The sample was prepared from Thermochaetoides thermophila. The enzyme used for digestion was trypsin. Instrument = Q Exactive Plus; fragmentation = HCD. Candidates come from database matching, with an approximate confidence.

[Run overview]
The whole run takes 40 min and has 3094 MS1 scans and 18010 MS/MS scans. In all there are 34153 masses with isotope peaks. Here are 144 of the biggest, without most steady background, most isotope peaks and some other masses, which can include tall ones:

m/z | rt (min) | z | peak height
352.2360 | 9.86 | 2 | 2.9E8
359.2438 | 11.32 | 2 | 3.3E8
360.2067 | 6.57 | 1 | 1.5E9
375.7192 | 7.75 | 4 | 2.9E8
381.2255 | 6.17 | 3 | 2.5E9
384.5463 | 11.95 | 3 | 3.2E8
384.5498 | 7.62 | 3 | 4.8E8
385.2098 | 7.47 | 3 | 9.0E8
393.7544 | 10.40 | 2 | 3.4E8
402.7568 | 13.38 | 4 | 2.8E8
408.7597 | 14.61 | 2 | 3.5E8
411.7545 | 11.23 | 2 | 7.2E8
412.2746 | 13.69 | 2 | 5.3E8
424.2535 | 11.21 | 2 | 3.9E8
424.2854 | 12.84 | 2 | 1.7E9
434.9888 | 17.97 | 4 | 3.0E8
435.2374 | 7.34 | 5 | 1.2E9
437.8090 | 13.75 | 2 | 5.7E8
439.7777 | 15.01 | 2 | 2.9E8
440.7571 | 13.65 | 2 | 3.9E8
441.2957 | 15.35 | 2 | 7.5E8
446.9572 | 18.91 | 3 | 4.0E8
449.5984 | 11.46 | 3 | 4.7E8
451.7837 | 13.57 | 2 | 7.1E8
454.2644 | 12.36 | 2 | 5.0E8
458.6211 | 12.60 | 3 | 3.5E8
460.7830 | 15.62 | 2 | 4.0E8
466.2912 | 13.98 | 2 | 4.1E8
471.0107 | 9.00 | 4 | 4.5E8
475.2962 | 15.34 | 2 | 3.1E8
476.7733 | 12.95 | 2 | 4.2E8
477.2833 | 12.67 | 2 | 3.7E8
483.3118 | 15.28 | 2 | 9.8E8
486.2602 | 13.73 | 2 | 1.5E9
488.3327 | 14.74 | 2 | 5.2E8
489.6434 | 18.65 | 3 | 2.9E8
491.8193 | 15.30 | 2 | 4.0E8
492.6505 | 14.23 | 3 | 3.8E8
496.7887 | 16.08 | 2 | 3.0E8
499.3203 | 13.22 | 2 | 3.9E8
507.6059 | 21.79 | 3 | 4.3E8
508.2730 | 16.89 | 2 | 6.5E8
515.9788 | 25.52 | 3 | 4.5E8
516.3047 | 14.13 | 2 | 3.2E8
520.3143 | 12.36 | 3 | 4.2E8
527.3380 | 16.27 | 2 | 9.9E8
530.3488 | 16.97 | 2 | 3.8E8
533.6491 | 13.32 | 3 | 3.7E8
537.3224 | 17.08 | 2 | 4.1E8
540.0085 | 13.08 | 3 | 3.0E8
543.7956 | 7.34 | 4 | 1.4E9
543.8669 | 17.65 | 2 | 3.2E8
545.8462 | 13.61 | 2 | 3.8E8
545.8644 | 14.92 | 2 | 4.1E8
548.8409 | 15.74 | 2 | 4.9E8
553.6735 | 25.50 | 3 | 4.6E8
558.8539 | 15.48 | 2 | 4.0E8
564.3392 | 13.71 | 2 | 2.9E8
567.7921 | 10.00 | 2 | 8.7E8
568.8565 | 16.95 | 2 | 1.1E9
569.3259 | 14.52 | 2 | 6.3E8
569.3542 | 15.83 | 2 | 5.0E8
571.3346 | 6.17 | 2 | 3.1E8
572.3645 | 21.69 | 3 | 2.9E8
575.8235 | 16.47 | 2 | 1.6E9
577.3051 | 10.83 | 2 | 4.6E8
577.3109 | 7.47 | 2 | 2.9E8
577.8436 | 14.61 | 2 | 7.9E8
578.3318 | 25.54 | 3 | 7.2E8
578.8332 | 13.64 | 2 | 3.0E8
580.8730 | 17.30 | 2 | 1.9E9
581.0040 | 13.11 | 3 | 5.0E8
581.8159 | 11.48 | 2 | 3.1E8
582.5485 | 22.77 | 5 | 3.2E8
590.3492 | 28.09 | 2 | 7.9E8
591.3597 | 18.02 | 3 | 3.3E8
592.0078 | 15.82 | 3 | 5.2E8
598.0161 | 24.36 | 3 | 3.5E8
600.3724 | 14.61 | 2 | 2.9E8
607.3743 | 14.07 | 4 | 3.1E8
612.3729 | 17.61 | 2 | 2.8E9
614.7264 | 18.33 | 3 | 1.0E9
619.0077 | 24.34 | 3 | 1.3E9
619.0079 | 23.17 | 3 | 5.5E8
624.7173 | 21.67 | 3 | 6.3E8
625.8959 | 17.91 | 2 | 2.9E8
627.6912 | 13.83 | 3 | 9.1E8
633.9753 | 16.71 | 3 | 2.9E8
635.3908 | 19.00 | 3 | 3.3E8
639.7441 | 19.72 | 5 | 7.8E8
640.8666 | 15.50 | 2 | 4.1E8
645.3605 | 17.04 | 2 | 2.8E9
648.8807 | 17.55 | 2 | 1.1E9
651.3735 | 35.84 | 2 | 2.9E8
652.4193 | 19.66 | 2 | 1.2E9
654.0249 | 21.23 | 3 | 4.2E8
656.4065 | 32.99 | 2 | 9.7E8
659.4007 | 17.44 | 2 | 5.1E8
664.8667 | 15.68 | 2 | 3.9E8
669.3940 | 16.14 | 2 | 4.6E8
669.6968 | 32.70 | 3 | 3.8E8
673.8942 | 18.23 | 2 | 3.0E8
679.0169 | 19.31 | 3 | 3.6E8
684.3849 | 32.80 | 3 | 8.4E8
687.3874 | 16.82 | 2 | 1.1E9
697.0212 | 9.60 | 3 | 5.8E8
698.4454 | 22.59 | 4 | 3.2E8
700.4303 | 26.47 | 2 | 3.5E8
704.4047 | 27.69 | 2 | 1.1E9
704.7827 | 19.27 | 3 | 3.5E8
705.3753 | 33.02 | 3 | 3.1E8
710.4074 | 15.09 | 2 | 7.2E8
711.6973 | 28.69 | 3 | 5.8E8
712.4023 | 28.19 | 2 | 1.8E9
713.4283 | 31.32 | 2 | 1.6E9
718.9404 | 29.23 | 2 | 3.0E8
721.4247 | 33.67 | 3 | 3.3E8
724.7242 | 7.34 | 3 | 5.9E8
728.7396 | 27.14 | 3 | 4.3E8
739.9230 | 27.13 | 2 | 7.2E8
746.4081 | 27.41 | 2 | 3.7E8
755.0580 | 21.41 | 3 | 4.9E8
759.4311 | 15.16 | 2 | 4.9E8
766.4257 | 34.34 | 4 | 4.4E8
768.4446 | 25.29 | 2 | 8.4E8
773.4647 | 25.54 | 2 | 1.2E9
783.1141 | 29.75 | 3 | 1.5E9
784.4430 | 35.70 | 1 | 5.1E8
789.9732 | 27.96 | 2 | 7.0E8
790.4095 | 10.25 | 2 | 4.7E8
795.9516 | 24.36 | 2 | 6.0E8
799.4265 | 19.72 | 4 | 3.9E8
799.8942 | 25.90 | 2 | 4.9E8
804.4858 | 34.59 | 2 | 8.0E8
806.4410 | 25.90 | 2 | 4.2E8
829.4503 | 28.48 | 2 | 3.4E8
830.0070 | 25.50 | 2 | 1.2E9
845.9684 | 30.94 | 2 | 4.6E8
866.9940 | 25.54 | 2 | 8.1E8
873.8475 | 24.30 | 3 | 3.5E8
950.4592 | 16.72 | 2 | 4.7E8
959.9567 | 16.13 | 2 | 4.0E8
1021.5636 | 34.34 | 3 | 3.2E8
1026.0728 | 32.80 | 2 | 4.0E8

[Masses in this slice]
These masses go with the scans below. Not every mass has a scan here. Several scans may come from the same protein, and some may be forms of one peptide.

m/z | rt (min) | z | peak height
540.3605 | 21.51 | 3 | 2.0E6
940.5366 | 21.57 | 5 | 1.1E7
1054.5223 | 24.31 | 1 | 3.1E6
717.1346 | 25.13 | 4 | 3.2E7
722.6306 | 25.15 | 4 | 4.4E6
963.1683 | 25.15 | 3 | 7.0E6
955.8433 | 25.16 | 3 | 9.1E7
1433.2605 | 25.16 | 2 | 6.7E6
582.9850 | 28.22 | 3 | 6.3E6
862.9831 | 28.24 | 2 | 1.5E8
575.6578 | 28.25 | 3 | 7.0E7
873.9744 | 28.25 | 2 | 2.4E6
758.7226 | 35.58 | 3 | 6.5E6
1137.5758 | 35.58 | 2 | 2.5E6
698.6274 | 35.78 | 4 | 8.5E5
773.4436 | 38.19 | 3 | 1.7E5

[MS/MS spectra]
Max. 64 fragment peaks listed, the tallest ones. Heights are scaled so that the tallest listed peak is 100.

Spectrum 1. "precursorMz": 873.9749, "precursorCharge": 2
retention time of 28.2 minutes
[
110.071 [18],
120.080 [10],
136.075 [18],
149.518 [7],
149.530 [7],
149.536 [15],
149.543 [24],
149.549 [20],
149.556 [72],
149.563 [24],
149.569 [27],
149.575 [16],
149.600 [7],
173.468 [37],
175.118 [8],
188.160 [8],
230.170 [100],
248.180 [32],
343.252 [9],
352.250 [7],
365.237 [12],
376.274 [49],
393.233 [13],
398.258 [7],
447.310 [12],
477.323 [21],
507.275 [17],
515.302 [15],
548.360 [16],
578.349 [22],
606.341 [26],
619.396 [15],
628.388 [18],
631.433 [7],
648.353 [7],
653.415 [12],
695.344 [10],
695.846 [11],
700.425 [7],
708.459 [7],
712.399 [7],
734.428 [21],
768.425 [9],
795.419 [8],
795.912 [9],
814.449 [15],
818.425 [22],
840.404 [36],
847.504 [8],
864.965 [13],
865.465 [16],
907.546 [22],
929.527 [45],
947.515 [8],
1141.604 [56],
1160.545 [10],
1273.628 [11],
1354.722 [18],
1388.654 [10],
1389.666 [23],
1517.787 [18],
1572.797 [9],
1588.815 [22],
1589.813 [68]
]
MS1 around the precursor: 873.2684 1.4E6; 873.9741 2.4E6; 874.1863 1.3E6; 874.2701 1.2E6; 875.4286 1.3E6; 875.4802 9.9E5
Best match: [+229.1629]-YNVPDFEAIAK[+229.1629] plus a sodium ion in place of a proton (+21.982 Da), site not determined
How sure: 0.90
Marked peaks:
[
110.071 [18] "unassigned",
120.080 [10] "imm(F)",
136.075 [18] "imm(Y)",
149.518 [7] "unassigned",
149.530 [7] "unassigned",
149.536 [15] "unassigned",
149.543 [24] "unassigned",
149.549 [20] "unassigned",
149.556 [72] "unassigned",
149.563 [24] "unassigned",
149.569 [27] "unassigned",
149.575 [16] "unassigned",
149.600 [7] "unassigned",
173.468 [37] "unassigned",
175.118 [8] "unassigned",
188.160 [8] "unassigned",
230.170 [100] "intact tag",
248.180 [32] "unassigned",
343.252 [9] "unassigned",
352.250 [7] "unassigned",
365.237 [12] "a1",
376.274 [49] "y1",
393.233 [13] "b1",
398.258 [7] "unassigned",
447.310 [12] "y2",
477.323 [21] "unassigned",
507.275 [17] "b2",
515.302 [15] "unassigned",
548.360 [16] "unassigned",
578.349 [22] "a3",
606.341 [26] "b3",
619.396 [15] "unassigned",
628.388 [18] "unassigned",
631.433 [7] "y4",
648.353 [7] "unassigned",
653.415 [12] "unassigned",
695.344 [10] "unassigned",
695.846 [11] "unassigned",
700.425 [7] "unassigned",
708.459 [7] "unassigned",
712.399 [7] "unassigned",
734.428 [21] "unassigned",
768.425 [9] "unassigned",
795.419 [8] "unassigned",
795.912 [9] "unassigned",
814.449 [15] "unassigned",
818.425 [22] "unassigned",
840.404 [36] "b5",
847.504 [8] "unassigned",
864.965 [13] "prec-H2O++",
865.465 [16] "prec-NH3++",
907.546 [22] "y6",
929.527 [45] "unassigned",
947.515 [8] "unassigned",
1141.604 [56] "y8",
1160.545 [10] "unassigned",
1273.628 [11] "unassigned",
1354.722 [18] "y10",
1388.654 [10] "unassigned",
1389.666 [23] "unassigned",
1517.787 [18] "unassigned",
1572.797 [9] "unassigned",
1588.815 [22] "unassigned",
1589.813 [68] "unassigned"
]

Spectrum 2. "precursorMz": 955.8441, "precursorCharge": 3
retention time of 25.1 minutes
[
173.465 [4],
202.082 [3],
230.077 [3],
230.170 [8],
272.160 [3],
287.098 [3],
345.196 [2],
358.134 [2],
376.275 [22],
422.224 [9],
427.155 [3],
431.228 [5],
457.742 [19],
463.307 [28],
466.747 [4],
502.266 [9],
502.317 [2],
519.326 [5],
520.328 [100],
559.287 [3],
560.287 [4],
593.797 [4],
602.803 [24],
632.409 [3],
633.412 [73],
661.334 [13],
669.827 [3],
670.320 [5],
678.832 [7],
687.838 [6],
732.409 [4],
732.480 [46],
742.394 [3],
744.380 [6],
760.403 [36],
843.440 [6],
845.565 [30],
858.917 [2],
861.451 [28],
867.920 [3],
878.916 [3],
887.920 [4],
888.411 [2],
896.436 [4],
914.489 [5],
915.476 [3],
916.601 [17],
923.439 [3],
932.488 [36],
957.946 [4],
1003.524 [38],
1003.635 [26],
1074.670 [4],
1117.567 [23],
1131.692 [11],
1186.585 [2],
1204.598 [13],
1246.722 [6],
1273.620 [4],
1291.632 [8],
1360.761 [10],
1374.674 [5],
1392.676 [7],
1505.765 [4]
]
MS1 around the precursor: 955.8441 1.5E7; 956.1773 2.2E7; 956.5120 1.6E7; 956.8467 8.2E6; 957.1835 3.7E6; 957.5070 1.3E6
Best match: [+229.1629]-DGTGTVTAANSSTLNDGASALVLGSK[+229.1629]
How sure: 0.99
Marked peaks:
[
173.465 [4] "unassigned",
202.082 [3] "internal-NS",
230.077 [3] "internal-ND",
230.170 [8] "intact tag",
272.160 [3] "internal-VTA",
287.098 [3] "internal-NDG",
345.196 [2] "b1",
358.134 [2] "internal-NDGA",
376.275 [22] "y1",
422.224 [9] "unassigned",
427.155 [3] "unassigned",
431.228 [5] "unassigned",
457.742 [19] "unassigned",
463.307 [28] "y2",
466.747 [4] "unassigned",
502.266 [9] "unassigned",
502.317 [2] "y8++",
519.326 [5] "unassigned",
520.328 [100] "y3",
559.287 [3] "unassigned",
560.287 [4] "b4",
593.797 [4] "unassigned",
602.803 [24] "unassigned",
632.409 [3] "unassigned",
633.412 [73] "y4",
661.334 [13] "b5",
669.827 [3] "unassigned",
670.320 [5] "unassigned",
678.832 [7] "unassigned",
687.838 [6] "unassigned",
732.409 [4] "a6",
732.480 [46] "y5",
742.394 [3] "b6-H2O",
744.380 [6] "unassigned",
760.403 [36] "b6",
843.440 [6] "b7-H2O",
845.565 [30] "y6",
858.917 [2] "unassigned",
861.451 [28] "b7",
867.920 [3] "unassigned",
878.916 [3] "unassigned",
887.920 [4] "unassigned",
888.411 [2] "unassigned",
896.436 [4] "unassigned",
914.489 [5] "unassigned",
915.476 [3] "unassigned",
916.601 [17] "y7",
923.439 [3] "unassigned",
932.488 [36] "b8",
957.946 [4] "unassigned",
1003.524 [38] "b9",
1003.635 [26] "y8",
1074.670 [4] "y9",
1117.567 [23] "b10",
1131.692 [11] "y10",
1186.585 [2] "b11-H2O",
1204.598 [13] "b11",
1246.722 [6] "y11",
1273.620 [4] "b12-H2O",
1291.632 [8] "b12",
1360.761 [10] "y12",
1374.674 [5] "b13-H2O",
1392.676 [7] "b13",
1505.765 [4] "b14"
]

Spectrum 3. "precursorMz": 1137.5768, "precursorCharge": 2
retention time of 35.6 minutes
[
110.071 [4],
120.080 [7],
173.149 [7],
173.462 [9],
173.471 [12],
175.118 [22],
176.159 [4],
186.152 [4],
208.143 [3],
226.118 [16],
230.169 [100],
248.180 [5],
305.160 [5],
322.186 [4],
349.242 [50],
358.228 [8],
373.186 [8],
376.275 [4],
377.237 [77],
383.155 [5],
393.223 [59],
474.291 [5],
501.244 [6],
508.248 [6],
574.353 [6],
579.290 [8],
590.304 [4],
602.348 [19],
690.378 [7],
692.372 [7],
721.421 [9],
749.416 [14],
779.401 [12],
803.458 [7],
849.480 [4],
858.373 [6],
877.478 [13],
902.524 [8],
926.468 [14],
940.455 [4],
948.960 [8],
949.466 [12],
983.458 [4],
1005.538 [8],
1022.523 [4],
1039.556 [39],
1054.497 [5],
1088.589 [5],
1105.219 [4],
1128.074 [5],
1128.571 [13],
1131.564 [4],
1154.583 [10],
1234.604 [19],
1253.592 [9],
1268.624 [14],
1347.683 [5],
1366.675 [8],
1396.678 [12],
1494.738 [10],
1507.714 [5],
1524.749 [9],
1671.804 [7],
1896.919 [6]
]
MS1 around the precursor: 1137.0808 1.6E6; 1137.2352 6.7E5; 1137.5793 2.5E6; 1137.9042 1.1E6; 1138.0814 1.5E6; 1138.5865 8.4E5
Best match: [+229.1629]-FPQFQQNDLFSLADAFR via the M+1 peak
How sure: 0.99
Marked peaks:
[
110.071 [4] "unassigned",
120.080 [7] "imm(F)",
173.149 [7] "unassigned",
173.462 [9] "unassigned",
173.471 [12] "unassigned",
175.118 [22] "y1",
176.159 [4] "unassigned",
186.152 [4] "unassigned",
208.143 [3] "unassigned",
226.118 [16] "internal-PQ",
230.169 [100] "intact tag",
248.180 [5] "unassigned",
305.160 [5] "y2-NH3",
322.186 [4] "y2",
349.242 [50] "a1",
358.228 [8] "unassigned",
373.186 [8] "internal-PQF",
376.275 [4] "unassigned",
377.237 [77] "b1",
383.155 [5] "unassigned",
393.223 [59] "y3",
474.291 [5] "b2",
501.244 [6] "internal-PQFQ",
508.248 [6] "y4",
574.353 [6] "a3",
579.290 [8] "y5",
590.304 [4] "unassigned",
602.348 [19] "b3",
690.378 [7] "unassigned",
692.372 [7] "y6",
721.421 [9] "a4",
749.416 [14] "b4",
779.401 [12] "y7",
803.458 [7] "unassigned",
849.480 [4] "a5",
858.373 [6] "unassigned",
877.478 [13] "b5",
902.524 [8] "unassigned",
926.468 [14] "y8",
940.455 [4] "y16-NH3++",
948.960 [8] "y16++",
949.466 [12] "y16++ isotope",
983.458 [4] "unassigned",
1005.538 [8] "b6",
1022.523 [4] "y9-NH3",
1039.556 [39] "y9",
1054.497 [5] "unassigned",
1088.589 [5] "unassigned",
1105.219 [4] "unassigned",
1128.074 [5] "prec-H2O++",
1128.571 [13] "prec-NH3++",
1131.564 [4] "unassigned",
1154.583 [10] "y10",
1234.604 [19] "b8",
1253.592 [9] "unassigned",
1268.624 [14] "y11",
1347.683 [5] "b9",
1366.675 [8] "unassigned",
1396.678 [12] "y12",
1494.738 [10] "b10",
1507.714 [5] "y13-NH3",
1524.749 [9] "y13",
1671.804 [7] "y14",
1896.919 [6] "y16"
]

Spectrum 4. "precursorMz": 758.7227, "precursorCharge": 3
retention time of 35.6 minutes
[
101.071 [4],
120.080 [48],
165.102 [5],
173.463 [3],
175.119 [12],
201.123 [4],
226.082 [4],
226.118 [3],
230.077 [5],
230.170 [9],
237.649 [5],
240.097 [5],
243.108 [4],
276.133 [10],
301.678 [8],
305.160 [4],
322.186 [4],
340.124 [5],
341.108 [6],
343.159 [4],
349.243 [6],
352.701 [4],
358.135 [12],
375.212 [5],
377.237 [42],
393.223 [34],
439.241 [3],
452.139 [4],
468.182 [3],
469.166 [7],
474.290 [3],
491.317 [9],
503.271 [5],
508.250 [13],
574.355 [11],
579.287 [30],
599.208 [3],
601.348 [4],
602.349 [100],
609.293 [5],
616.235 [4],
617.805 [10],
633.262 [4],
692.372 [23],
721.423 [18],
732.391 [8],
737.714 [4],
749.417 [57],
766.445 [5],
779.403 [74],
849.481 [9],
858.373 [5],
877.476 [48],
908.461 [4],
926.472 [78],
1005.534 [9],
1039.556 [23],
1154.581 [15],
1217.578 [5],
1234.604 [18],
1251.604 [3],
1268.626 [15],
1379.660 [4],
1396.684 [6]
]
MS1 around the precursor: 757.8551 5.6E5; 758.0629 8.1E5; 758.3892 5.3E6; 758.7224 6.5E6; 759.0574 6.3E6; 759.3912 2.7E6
Best match: [+229.1629]-FPQFQQNDLFSLADAFR via the M+1 peak
How sure: 0.99
Marked peaks:
[
101.071 [4] "imm(Q)",
120.080 [48] "imm(F)",
165.102 [5] "unassigned",
173.463 [3] "unassigned",
175.119 [12] "y1",
201.123 [4] "internal-SL",
226.082 [4] "unassigned",
226.118 [3] "internal-PQ",
230.077 [5] "internal-ND",
230.170 [9] "intact tag",
237.649 [5] "unassigned",
240.097 [5] "unassigned",
243.108 [4] "internal-QN",
276.133 [10] "internal-QF",
301.678 [8] "unassigned",
305.160 [4] "y2-NH3",
322.186 [4] "y2",
340.124 [5] "unassigned",
341.108 [6] "unassigned",
343.159 [4] "internal-NDL",
349.243 [6] "a1",
352.701 [4] "unassigned",
358.135 [12] "internal-QND",
375.212 [5] "y3-H2O",
377.237 [42] "b1",
393.223 [34] "y3",
439.241 [3] "unassigned",
452.139 [4] "unassigned",
468.182 [3] "unassigned",
469.166 [7] "unassigned",
474.290 [3] "b2",
491.317 [9] "unassigned",
503.271 [5] "unassigned",
508.250 [13] "y4",
574.355 [11] "a3",
579.287 [30] "y5",
599.208 [3] "unassigned",
601.348 [4] "unassigned",
602.349 [100] "b3",
609.293 [5] "unassigned",
616.235 [4] "unassigned",
617.805 [10] "unassigned",
633.262 [4] "unassigned",
692.372 [23] "y6",
721.423 [18] "a4",
732.391 [8] "b4-NH3",
737.714 [4] "unassigned",
749.417 [57] "b4",
766.445 [5] "unassigned",
779.403 [74] "y7",
849.481 [9] "a5",
858.373 [5] "unassigned",
877.476 [48] "b5",
908.461 [4] "y8-H2O",
926.472 [78] "y8",
1005.534 [9] "b6",
1039.556 [23] "y9",
1154.581 [15] "y10",
1217.578 [5] "b8-NH3",
1234.604 [18] "b8",
1251.604 [3] "y11-NH3",
1268.626 [15] "y11",
1379.660 [4] "y12-NH3",
1396.684 [6] "y12"
]

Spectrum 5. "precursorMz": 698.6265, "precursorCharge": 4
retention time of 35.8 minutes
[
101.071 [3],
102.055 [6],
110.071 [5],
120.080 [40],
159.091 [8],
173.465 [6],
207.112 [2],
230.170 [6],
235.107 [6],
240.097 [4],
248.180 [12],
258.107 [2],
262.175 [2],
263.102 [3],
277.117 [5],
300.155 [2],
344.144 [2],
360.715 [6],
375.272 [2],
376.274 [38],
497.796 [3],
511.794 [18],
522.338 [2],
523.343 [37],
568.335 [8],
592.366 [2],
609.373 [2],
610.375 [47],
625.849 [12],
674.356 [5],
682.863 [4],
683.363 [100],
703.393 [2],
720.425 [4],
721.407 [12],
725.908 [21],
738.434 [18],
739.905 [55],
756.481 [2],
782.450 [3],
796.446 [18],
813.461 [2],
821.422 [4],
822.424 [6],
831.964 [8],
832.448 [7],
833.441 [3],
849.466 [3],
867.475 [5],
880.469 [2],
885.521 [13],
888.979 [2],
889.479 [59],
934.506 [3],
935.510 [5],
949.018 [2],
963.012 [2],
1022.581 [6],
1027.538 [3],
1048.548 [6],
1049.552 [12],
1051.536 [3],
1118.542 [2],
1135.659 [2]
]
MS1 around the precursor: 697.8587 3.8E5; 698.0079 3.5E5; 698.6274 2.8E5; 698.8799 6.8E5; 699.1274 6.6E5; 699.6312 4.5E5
Best match: [+229.1629]-ISVGLE[+57.0215]HIDDIIADFEQSFK[+229.1629]
How sure: 0.30
Marked peaks:
[
101.071 [3] "imm(Q)",
102.055 [6] "imm(E)",
110.071 [5] "imm(H)",
120.080 [40] "imm(F)",
159.091 [8] "unassigned",
173.465 [6] "unassigned",
207.112 [2] "internal-SF-CO",
230.170 [6] "intact tag",
235.107 [6] "internal-SF",
240.097 [4] "internal-EQ-H2O",
248.180 [12] "unassigned",
258.107 [2] "internal-EQ",
262.175 [2] "y2++",
263.102 [3] "internal-DF",
277.117 [5] "internal-FE",
300.155 [2] "internal-LE[+57.0215]",
344.144 [2] "internal-IDD",
360.715 [6] "y4-H2O++",
375.272 [2] "unassigned",
376.274 [38] "y1",
497.796 [3] "unassigned",
511.794 [18] "b7++",
522.338 [2] "unassigned",
523.343 [37] "y2",
568.335 [8] "b8++",
592.366 [2] "y3-H2O",
609.373 [2] "unassigned",
610.375 [47] "y3",
625.849 [12] "b9++",
674.356 [5] "b10-H2O++",
682.863 [4] "unassigned",
683.363 [100] "b10++",
703.393 [2] "unassigned",
720.425 [4] "y4-H2O",
721.407 [12] "y4-NH3",
725.908 [21] "unassigned",
738.434 [18] "y4",
739.905 [55] "b11++",
756.481 [2] "unassigned",
782.450 [3] "unassigned",
796.446 [18] "b12++",
813.461 [2] "unassigned",
821.422 [4] "unassigned",
822.424 [6] "unassigned",
831.964 [8] "b13++",
832.448 [7] "unassigned",
833.441 [3] "unassigned",
849.466 [3] "y5-H2O",
867.475 [5] "y5",
880.469 [2] "b14-H2O++",
885.521 [13] "b6",
888.979 [2] "unassigned",
889.479 [59] "b14++",
934.506 [3] "unassigned",
935.510 [5] "unassigned",
949.018 [2] "unassigned",
963.012 [2] "b15++",
1022.581 [6] "b7",
1027.538 [3] "b16++",
1048.548 [6] "unassigned",
1049.552 [12] "unassigned",
1051.536 [3] "unassigned",
1118.542 [2] "unassigned",
1135.659 [2] "b8"
]

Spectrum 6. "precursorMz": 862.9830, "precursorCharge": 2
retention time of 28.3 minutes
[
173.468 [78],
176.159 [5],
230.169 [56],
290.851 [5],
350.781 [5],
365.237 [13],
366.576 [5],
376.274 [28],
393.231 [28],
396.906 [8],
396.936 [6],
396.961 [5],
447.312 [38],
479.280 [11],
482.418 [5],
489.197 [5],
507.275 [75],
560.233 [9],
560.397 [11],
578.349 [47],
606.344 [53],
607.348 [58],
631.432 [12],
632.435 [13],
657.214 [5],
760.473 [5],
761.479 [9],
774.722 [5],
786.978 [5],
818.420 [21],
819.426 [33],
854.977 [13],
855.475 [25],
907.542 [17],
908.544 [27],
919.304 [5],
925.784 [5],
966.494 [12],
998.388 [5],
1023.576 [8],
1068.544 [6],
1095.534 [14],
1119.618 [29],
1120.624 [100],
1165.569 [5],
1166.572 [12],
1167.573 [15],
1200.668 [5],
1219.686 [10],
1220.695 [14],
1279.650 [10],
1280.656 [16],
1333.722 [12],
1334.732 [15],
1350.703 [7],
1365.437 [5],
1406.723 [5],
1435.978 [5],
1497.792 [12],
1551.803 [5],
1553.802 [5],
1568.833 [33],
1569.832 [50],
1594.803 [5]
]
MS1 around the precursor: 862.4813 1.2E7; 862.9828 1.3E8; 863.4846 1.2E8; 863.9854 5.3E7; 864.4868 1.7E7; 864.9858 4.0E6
Relative to scan 1, the neutral mass is about 21.98 Da lighter. The peaks in common include scan 1's b1, b2, b3, y1, y2, y4 and y6. Moved by the same mass: scan 1's b5 to 818.420, y8 to 1119.618.
Best match: [+229.1629]-YNVPDFEAIAK[+229.1629]
How sure: 0.99
Marked peaks:
[
173.468 [78] "unassigned",
176.159 [5] "unassigned",
230.169 [56] "intact tag",
290.851 [5] "unassigned",
350.781 [5] "unassigned",
365.237 [13] "a1",
366.576 [5] "unassigned",
376.274 [28] "y1",
393.231 [28] "b1",
396.906 [8] "unassigned",
396.936 [6] "unassigned",
396.961 [5] "unassigned",
447.312 [38] "y2",
479.280 [11] "a2",
482.418 [5] "unassigned",
489.197 [5] "internal-PDFE",
507.275 [75] "b2",
560.233 [9] "internal-PDFEA",
560.397 [11] "y3",
578.349 [47] "a3",
606.344 [53] "b3",
607.348 [58] "unassigned",
631.432 [12] "y4",
632.435 [13] "unassigned",
657.214 [5] "unassigned",
760.473 [5] "y5",
761.479 [9] "unassigned",
774.722 [5] "unassigned",
786.978 [5] "unassigned",
818.420 [21] "b5",
819.426 [33] "unassigned",
854.977 [13] "unassigned",
855.475 [25] "unassigned",
907.542 [17] "y6",
908.544 [27] "unassigned",
919.304 [5] "unassigned",
925.784 [5] "unassigned",
966.494 [12] "unassigned",
998.388 [5] "unassigned",
1023.576 [8] "unassigned",
1068.544 [6] "unassigned",
1095.534 [14] "unassigned",
1119.618 [29] "y8",
1120.624 [100] "unassigned",
1165.569 [5] "b8",
1166.572 [12] "unassigned",
1167.573 [15] "unassigned",
1200.668 [5] "y9-H2O",
1219.686 [10] "unassigned",
1220.695 [14] "unassigned",
1279.650 [10] "unassigned",
1280.656 [16] "unassigned",
1333.722 [12] "unassigned",
1334.732 [15] "unassigned",
1350.703 [7] "unassigned",
1365.437 [5] "unassigned",
1406.723 [5] "unassigned",
1435.978 [5] "unassigned",
1497.792 [12] "unassigned",
1551.803 [5] "unassigned",
1553.802 [5] "unassigned",
1568.833 [33] "unassigned",
1569.832 [50] "unassigned",
1594.803 [5] "unassigned"
]

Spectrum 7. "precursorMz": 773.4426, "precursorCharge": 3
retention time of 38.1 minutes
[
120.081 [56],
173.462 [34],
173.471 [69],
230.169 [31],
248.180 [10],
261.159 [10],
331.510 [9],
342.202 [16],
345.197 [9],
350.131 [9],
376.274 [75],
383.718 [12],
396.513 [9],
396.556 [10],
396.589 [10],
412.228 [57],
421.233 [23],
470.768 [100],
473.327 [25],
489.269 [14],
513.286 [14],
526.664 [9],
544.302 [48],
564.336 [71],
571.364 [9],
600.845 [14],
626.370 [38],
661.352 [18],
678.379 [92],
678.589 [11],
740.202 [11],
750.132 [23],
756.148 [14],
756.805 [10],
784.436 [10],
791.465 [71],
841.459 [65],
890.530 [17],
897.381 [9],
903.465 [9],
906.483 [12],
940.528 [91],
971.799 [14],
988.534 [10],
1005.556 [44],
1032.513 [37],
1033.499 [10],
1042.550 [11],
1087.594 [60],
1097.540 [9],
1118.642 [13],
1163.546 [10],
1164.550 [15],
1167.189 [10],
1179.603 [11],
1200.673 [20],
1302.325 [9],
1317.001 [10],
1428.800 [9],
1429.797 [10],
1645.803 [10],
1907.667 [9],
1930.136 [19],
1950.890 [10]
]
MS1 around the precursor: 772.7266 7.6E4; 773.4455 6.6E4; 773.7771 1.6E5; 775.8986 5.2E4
Best match: [+229.1629]-DPAIGTGVFLLDVLNGMK[+229.1629]
How sure: 0.99
Marked peaks:
[
120.081 [56] "imm(F)",
173.462 [34] "unassigned",
173.471 [69] "unassigned",
230.169 [31] "intact tag",
248.180 [10] "unassigned",
261.159 [10] "internal-FL",
331.510 [9] "unassigned",
342.202 [16] "internal-LLD",
345.197 [9] "b1",
350.131 [9] "unassigned",
376.274 [75] "y1",
383.718 [12] "unassigned",
396.513 [9] "unassigned",
396.556 [10] "unassigned",
396.589 [10] "unassigned",
412.228 [57] "unassigned",
421.233 [23] "unassigned",
470.768 [100] "unassigned",
473.327 [25] "unassigned",
489.269 [14] "internal-FLLD",
513.286 [14] "b3",
526.664 [9] "unassigned",
544.302 [48] "unassigned",
564.336 [71] "y3",
571.364 [9] "unassigned",
600.845 [14] "unassigned",
626.370 [38] "b4",
661.352 [18] "y4-NH3",
678.379 [92] "y4",
678.589 [11] "unassigned",
740.202 [11] "unassigned",
750.132 [23] "unassigned",
756.148 [14] "unassigned",
756.805 [10] "unassigned",
784.436 [10] "b6",
791.465 [71] "y5",
841.459 [65] "b7",
890.530 [17] "y6",
897.381 [9] "unassigned",
903.465 [9] "unassigned",
906.483 [12] "unassigned",
940.528 [91] "b8",
971.799 [14] "unassigned",
988.534 [10] "y7-NH3",
1005.556 [44] "y7",
1032.513 [37] "unassigned",
1033.499 [10] "unassigned",
1042.550 [11] "unassigned",
1087.594 [60] "b9",
1097.540 [9] "unassigned",
1118.642 [13] "y8",
1163.546 [10] "unassigned",
1164.550 [15] "unassigned",
1167.189 [10] "unassigned",
1179.603 [11] "unassigned",
1200.673 [20] "b10",
1302.325 [9] "unassigned",
1317.001 [10] "unassigned",
1428.800 [9] "b12",
1429.797 [10] "b12 isotope",
1645.803 [10] "unassigned",
1907.667 [9] "unassigned",
1930.136 [19] "unassigned",
1950.890 [10] "unassigned"
]

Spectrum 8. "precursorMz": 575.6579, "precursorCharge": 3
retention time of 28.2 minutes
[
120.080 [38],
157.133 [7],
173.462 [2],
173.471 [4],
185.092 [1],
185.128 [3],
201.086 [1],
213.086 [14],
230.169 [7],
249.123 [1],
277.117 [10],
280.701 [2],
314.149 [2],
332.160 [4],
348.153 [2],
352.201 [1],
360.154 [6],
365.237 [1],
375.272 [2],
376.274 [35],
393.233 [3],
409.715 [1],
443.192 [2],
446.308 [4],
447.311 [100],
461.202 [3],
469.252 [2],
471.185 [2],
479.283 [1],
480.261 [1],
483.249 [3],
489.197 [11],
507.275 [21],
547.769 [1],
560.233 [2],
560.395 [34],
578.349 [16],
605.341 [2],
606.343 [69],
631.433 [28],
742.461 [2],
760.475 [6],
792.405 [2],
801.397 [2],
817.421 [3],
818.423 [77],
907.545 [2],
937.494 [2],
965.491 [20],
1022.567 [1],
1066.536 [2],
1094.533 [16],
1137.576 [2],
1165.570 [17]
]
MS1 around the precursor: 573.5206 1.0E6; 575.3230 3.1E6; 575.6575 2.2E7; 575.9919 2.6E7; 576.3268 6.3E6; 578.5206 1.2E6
The same neutral mass as scan 6, at another charge and at about the same time. The peaks in common include scan 6's b5, b8, y1, y2, y3, y4, y5 and y6.
Best match: [+229.1629]-YNVPDFEAIAK[+229.1629]
How sure: 0.99
Marked peaks:
[
120.080 [38] "imm(F)",
157.133 [7] "internal-AI-CO",
173.462 [2] "unassigned",
173.471 [4] "unassigned",
185.092 [1] "internal-PD-CO",
185.128 [3] "internal-AI",
201.086 [1] "internal-EA",
213.086 [14] "internal-PD",
230.169 [7] "intact tag",
249.123 [1] "internal-FE-CO",
277.117 [10] "internal-FE",
280.701 [2] "y3++",
314.149 [2] "unassigned",
332.160 [4] "unassigned",
348.153 [2] "internal-FEA",
352.201 [1] "unassigned",
360.154 [6] "internal-PDF",
365.237 [1] "a1",
375.272 [2] "unassigned",
376.274 [35] "y1",
393.233 [3] "b1",
409.715 [1] "unassigned",
443.192 [2] "unassigned",
446.308 [4] "unassigned",
447.311 [100] "y2",
461.202 [3] "unassigned",
469.252 [2] "unassigned",
471.185 [2] "unassigned",
479.283 [1] "a2",
480.261 [1] "unassigned",
483.249 [3] "unassigned",
489.197 [11] "internal-PDFE",
507.275 [21] "b2",
547.769 [1] "unassigned",
560.233 [2] "internal-PDFEA",
560.395 [34] "y3",
578.349 [16] "a3",
605.341 [2] "unassigned",
606.343 [69] "b3",
631.433 [28] "y4",
742.461 [2] "y5-H2O",
760.475 [6] "y5",
792.405 [2] "unassigned",
801.397 [2] "b5-NH3",
817.421 [3] "unassigned",
818.423 [77] "b5",
907.545 [2] "y6",
937.494 [2] "a6",
965.491 [20] "b6",
1022.567 [1] "y7",
1066.536 [2] "a7",
1094.533 [16] "b7",
1137.576 [2] "a8",
1165.570 [17] "b8"
]

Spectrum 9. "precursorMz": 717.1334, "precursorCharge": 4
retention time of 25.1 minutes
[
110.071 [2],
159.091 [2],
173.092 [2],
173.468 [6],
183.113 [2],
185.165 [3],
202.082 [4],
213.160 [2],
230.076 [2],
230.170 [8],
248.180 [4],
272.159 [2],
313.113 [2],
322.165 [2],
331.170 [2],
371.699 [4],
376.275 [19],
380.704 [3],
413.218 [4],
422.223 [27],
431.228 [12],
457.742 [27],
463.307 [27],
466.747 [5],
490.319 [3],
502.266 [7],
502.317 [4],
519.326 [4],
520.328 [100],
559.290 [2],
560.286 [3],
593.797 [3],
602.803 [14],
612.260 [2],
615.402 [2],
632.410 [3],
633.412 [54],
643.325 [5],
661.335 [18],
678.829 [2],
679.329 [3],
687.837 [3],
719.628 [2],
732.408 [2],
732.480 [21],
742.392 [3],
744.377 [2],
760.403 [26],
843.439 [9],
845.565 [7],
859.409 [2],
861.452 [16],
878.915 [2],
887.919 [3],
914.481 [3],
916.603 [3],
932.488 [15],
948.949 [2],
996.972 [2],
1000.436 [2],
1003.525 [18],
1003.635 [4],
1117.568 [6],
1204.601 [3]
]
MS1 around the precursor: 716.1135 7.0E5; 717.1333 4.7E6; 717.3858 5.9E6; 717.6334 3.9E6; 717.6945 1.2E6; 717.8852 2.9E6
Same neutral mass as scan 2, at another charge and at about the same time. Recurring here: that scan's y2, y3, y4, y5, y6, y7, y8 and y8++.
Best match: [+229.1629]-DGTGTVTAANSSTLNDGASALVLGSK[+229.1629]
How sure: 0.99
Marked peaks:
[
110.071 [2] "unassigned",
159.091 [2] "unassigned",
173.092 [2] "internal-TA",
173.468 [6] "unassigned",
183.113 [2] "unassigned",
185.165 [3] "internal-LV-CO",
202.082 [4] "internal-NS",
213.160 [2] "internal-LV",
230.076 [2] "internal-ND",
230.170 [8] "intact tag",
248.180 [4] "unassigned",
272.159 [2] "internal-VTA",
313.113 [2] "unassigned",
322.165 [2] "unassigned",
331.170 [2] "unassigned",
371.699 [4] "unassigned",
376.275 [19] "y1",
380.704 [3] "unassigned",
413.218 [4] "unassigned",
422.223 [27] "unassigned",
431.228 [12] "unassigned",
457.742 [27] "unassigned",
463.307 [27] "y2",
466.747 [5] "unassigned",
490.319 [3] "unassigned",
502.266 [7] "unassigned",
502.317 [4] "y8++",
519.326 [4] "unassigned",
520.328 [100] "y3",
559.290 [2] "unassigned",
560.286 [3] "b4",
593.797 [3] "unassigned",
602.803 [14] "unassigned",
612.260 [2] "unassigned",
615.402 [2] "y4-H2O",
632.410 [3] "unassigned",
633.412 [54] "y4",
643.325 [5] "b5-H2O",
661.335 [18] "b5",
678.829 [2] "unassigned",
679.329 [3] "unassigned",
687.837 [3] "unassigned",
719.628 [2] "unassigned",
732.408 [2] "a6",
732.480 [21] "y5",
742.392 [3] "b6-H2O",
744.377 [2] "unassigned",
760.403 [26] "b6",
843.439 [9] "b7-H2O",
845.565 [7] "y6",
859.409 [2] "unassigned",
861.452 [16] "b7",
878.915 [2] "unassigned",
887.919 [3] "unassigned",
914.481 [3] "b8-H2O",
916.603 [3] "y7",
932.488 [15] "b8",
948.949 [2] "unassigned",
996.972 [2] "unassigned",
1000.436 [2] "unassigned",
1003.525 [18] "b9",
1003.635 [4] "y8",
1117.568 [6] "b10",
1204.601 [3] "b11"
]

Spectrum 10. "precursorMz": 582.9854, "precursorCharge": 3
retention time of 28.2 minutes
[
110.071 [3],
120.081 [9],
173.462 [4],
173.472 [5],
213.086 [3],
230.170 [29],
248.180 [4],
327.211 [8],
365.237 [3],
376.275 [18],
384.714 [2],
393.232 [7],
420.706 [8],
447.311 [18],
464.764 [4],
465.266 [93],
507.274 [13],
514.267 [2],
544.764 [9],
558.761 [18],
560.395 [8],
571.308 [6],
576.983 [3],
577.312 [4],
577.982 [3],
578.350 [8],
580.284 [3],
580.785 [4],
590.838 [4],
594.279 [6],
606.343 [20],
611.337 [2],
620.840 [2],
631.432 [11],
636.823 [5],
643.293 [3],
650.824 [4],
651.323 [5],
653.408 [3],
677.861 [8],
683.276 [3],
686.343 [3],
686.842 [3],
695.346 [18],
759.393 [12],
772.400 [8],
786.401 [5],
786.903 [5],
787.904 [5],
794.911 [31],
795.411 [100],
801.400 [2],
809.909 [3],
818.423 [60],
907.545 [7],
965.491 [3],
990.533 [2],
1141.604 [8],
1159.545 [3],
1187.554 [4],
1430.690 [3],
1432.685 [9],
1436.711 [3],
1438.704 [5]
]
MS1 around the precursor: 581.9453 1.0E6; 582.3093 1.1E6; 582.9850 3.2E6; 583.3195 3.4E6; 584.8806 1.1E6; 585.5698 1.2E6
The same neutral mass and time as scan 1, whose b2, b3, y2, y4, y6 and y8 recur. So it is probably the same peptide, though this scan can't settle it alone.
Best match: no peptide assigned

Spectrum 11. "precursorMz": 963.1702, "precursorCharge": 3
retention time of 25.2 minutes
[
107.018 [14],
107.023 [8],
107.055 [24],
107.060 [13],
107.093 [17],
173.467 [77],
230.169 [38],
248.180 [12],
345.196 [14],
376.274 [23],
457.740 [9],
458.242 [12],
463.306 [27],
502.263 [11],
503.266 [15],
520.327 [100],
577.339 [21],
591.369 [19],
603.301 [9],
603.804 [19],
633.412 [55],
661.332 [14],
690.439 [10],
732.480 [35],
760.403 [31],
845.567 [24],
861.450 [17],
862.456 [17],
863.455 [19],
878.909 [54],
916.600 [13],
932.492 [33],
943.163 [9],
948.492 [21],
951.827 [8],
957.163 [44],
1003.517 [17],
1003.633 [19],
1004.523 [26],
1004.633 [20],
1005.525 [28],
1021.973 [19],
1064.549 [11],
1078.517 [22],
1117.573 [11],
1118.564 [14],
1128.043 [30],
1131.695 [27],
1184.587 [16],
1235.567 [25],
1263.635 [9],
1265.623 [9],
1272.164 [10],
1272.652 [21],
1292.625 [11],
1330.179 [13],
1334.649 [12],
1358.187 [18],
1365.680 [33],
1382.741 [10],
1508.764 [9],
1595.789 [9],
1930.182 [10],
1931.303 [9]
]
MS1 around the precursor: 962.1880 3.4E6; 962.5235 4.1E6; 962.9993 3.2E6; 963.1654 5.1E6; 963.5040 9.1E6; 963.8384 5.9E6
Relative to scan 2, this peptide measures about 21.98 Da heavier. Recurring here: scan 2's y2, y3, y4, y5, y6, y7, y8 and y10. Moved by the same mass: scan 2's y12 to 1382.741.
Best match: [+229.1629]-DGTGTVTAANSSTLNDGASALVLGSK[+229.1629] and a sodium ion in place of a proton (+21.982 Da), position not fixed by the fragments
How sure: 0.90
Marked peaks:
[
107.018 [14] "unassigned",
107.023 [8] "unassigned",
107.055 [24] "unassigned",
107.060 [13] "unassigned",
107.093 [17] "unassigned",
173.467 [77] "unassigned",
230.169 [38] "intact tag",
248.180 [12] "unassigned",
345.196 [14] "b1",
376.274 [23] "y1",
457.740 [9] "unassigned",
458.242 [12] "unassigned",
463.306 [27] "y2",
502.263 [11] "unassigned",
503.266 [15] "b3",
520.327 [100] "y3",
577.339 [21] "unassigned",
591.369 [19] "unassigned",
603.301 [9] "unassigned",
603.804 [19] "unassigned",
633.412 [55] "y4",
661.332 [14] "b5",
690.439 [10] "unassigned",
732.480 [35] "y5",
760.403 [31] "b6",
845.567 [24] "y6",
861.450 [17] "b7",
862.456 [17] "b7 isotope",
863.455 [19] "b7 2nd isotope",
878.909 [54] "unassigned",
916.600 [13] "y7",
932.492 [33] "b8",
943.163 [9] "unassigned",
948.492 [21] "unassigned",
951.827 [8] "unassigned",
957.163 [44] "prec-H2O+++",
1003.517 [17] "b9",
1003.633 [19] "y8",
1004.523 [26] "unassigned",
1004.633 [20] "y8 isotope",
1005.525 [28] "y19-NH3++",
1021.973 [19] "unassigned",
1064.549 [11] "y20++",
1078.517 [22] "unassigned",
1117.573 [11] "b10",
1118.564 [14] "unassigned",
1128.043 [30] "unassigned",
1131.695 [27] "y10",
1184.587 [16] "unassigned",
1235.567 [25] "unassigned",
1263.635 [9] "y25-NH3++",
1265.623 [9] "unassigned",
1272.164 [10] "y25++",
1272.652 [21] "unassigned",
1292.625 [11] "unassigned",
1330.179 [13] "unassigned",
1334.649 [12] "unassigned",
1358.187 [18] "unassigned",
1365.680 [33] "unassigned",
1382.741 [10] "y12",
1508.764 [9] "unassigned",
1595.789 [9] "unassigned",
1930.182 [10] "unassigned",
1931.303 [9] "unassigned"
]

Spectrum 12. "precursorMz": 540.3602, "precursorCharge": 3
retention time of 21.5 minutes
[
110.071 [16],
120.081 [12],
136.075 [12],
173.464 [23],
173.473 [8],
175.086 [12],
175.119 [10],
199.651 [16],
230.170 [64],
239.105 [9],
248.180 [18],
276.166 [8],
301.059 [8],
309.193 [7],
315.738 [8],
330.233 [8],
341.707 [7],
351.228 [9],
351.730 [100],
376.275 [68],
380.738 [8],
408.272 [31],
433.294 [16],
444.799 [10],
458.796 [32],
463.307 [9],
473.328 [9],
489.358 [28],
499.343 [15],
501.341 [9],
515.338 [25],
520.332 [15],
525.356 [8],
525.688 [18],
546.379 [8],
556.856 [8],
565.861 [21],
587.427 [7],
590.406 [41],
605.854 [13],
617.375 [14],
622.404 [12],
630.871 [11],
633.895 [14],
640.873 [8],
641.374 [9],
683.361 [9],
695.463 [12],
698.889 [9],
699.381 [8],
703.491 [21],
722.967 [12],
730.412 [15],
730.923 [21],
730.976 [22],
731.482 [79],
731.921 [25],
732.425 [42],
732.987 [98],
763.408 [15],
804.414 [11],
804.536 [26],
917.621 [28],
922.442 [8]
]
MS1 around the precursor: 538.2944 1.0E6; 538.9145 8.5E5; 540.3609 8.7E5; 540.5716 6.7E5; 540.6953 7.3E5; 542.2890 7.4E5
Best match: [+229.1629]-K[+229.1629]DITLTLK[+229.1629]
How sure: 0.99
Marked peaks:
[
110.071 [16] "unassigned",
120.081 [12] "unassigned",
136.075 [12] "unassigned",
173.464 [23] "unassigned",
173.473 [8] "unassigned",
175.086 [12] "unassigned",
175.119 [10] "unassigned",
199.651 [16] "unassigned",
230.170 [64] "intact tag",
239.105 [9] "unassigned",
248.180 [18] "unassigned",
276.166 [8] "unassigned",
301.059 [8] "unassigned",
309.193 [7] "unassigned",
315.738 [8] "unassigned",
330.233 [8] "unassigned",
341.707 [7] "unassigned",
351.228 [9] "unassigned",
351.730 [100] "b2++",
376.275 [68] "y1",
380.738 [8] "unassigned",
408.272 [31] "b3++",
433.294 [16] "unassigned",
444.799 [10] "unassigned",
458.796 [32] "b4++",
463.307 [9] "unassigned",
473.328 [9] "unassigned",
489.358 [28] "y2",
499.343 [15] "unassigned",
501.341 [9] "unassigned",
515.338 [25] "b5++",
520.332 [15] "unassigned",
525.356 [8] "unassigned",
525.688 [18] "unassigned",
546.379 [8] "unassigned",
556.856 [8] "b6-H2O++",
565.861 [21] "b6++",
587.427 [7] "b1",
590.406 [41] "y3",
605.854 [13] "unassigned",
617.375 [14] "unassigned",
622.404 [12] "b7++",
630.871 [11] "unassigned",
633.895 [14] "unassigned",
640.873 [8] "unassigned",
641.374 [9] "unassigned",
683.361 [9] "unassigned",
695.463 [12] "unassigned",
698.889 [9] "unassigned",
699.381 [8] "unassigned",
703.491 [21] "y4",
722.967 [12] "unassigned",
730.412 [15] "unassigned",
730.923 [21] "unassigned",
730.976 [22] "unassigned",
731.482 [79] "unassigned",
731.921 [25] "unassigned",
732.425 [42] "unassigned",
732.987 [98] "unassigned",
763.408 [15] "unassigned",
804.414 [11] "unassigned",
804.536 [26] "y5",
917.621 [28] "y6",
922.442 [8] "unassigned"
]

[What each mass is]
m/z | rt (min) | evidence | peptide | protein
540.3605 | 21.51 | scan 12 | [+229.1629]-K[+229.1629]DITLTLK[+229.1629] | Fimbrin (G0S9B9)
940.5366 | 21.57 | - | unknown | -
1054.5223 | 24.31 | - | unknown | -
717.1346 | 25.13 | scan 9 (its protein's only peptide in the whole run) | [+229.1629]-DGTGTVTAANSSTLNDGASALVLGSK[+229.1629] | acetyl-CoA C-acetyltransferase (G0S665) (rests on one peptide)
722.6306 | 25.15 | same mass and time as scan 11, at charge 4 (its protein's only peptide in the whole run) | [+229.1629]-DGTGTVTAANSSTLNDGASALVLGSK[+229.1629] and a sodium ion in place of a proton (+21.982 Da), position not fixed by the fragments | acetyl-CoA C-acetyltransferase (G0S665) (rests on one peptide)
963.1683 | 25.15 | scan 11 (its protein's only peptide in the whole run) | [+229.1629]-DGTGTVTAANSSTLNDGASALVLGSK[+229.1629] with a sodium ion in place of a proton (+21.982 Da); the site is not settled | acetyl-CoA C-acetyltransferase (G0S665) (rests on one peptide)
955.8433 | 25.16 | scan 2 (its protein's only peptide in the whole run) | [+229.1629]-DGTGTVTAANSSTLNDGASALVLGSK[+229.1629] | acetyl-CoA C-acetyltransferase (G0S665) (rests on one peptide)
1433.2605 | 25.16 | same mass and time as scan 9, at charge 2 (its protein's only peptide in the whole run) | [+229.1629]-DGTGTVTAANSSTLNDGASALVLGSK[+229.1629] | acetyl-CoA C-acetyltransferase (G0S665) (rests on one peptide)
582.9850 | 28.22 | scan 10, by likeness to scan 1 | [+229.1629]-YNVPDFEAIAK[+229.1629] with a sodium ion in place of a proton (+21.982 Da) (unlocalised) | O-acetylhomoserine aminocarboxypropyltransferase (G0S034)
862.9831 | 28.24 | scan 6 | [+229.1629]-YNVPDFEAIAK[+229.1629] | O-acetylhomoserine aminocarboxypropyltransferase (G0S034)
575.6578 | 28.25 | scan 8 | [+229.1629]-YNVPDFEAIAK[+229.1629] | O-acetylhomoserine aminocarboxypropyltransferase (G0S034)
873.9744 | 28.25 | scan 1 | [+229.1629]-YNVPDFEAIAK[+229.1629] with a sodium ion in place of a proton (+21.982 Da) (unlocalised) | O-acetylhomoserine aminocarboxypropyltransferase (G0S034)
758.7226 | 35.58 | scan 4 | [+229.1629]-FPQFQQNDLFSLADAFR via the M+1 peak | Fimbrin (G0S9B9)
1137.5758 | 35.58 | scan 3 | [+229.1629]-FPQFQQNDLFSLADAFR via the M+1 peak | Fimbrin (G0S9B9)
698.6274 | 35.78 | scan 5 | [+229.1629]-ISVGLE[+57.0215]HIDDIIADFEQSFK[+229.1629] (only a guess) | O-acetylhomoserine aminocarboxypropyltransferase (G0S034), if the peptide is right
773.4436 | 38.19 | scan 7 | [+229.1629]-DPAIGTGVFLLDVLNGMK[+229.1629] | Fimbrin (G0S9B9)

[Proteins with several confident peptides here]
- Scans 3, 4, 7 and 12: 3 peptides of Fimbrin (CTHT_0045270, G0S9B9, Chaetomium thermophilum). These scans cover residues 12-28, 521-528 and 566-583 of its 651 residues.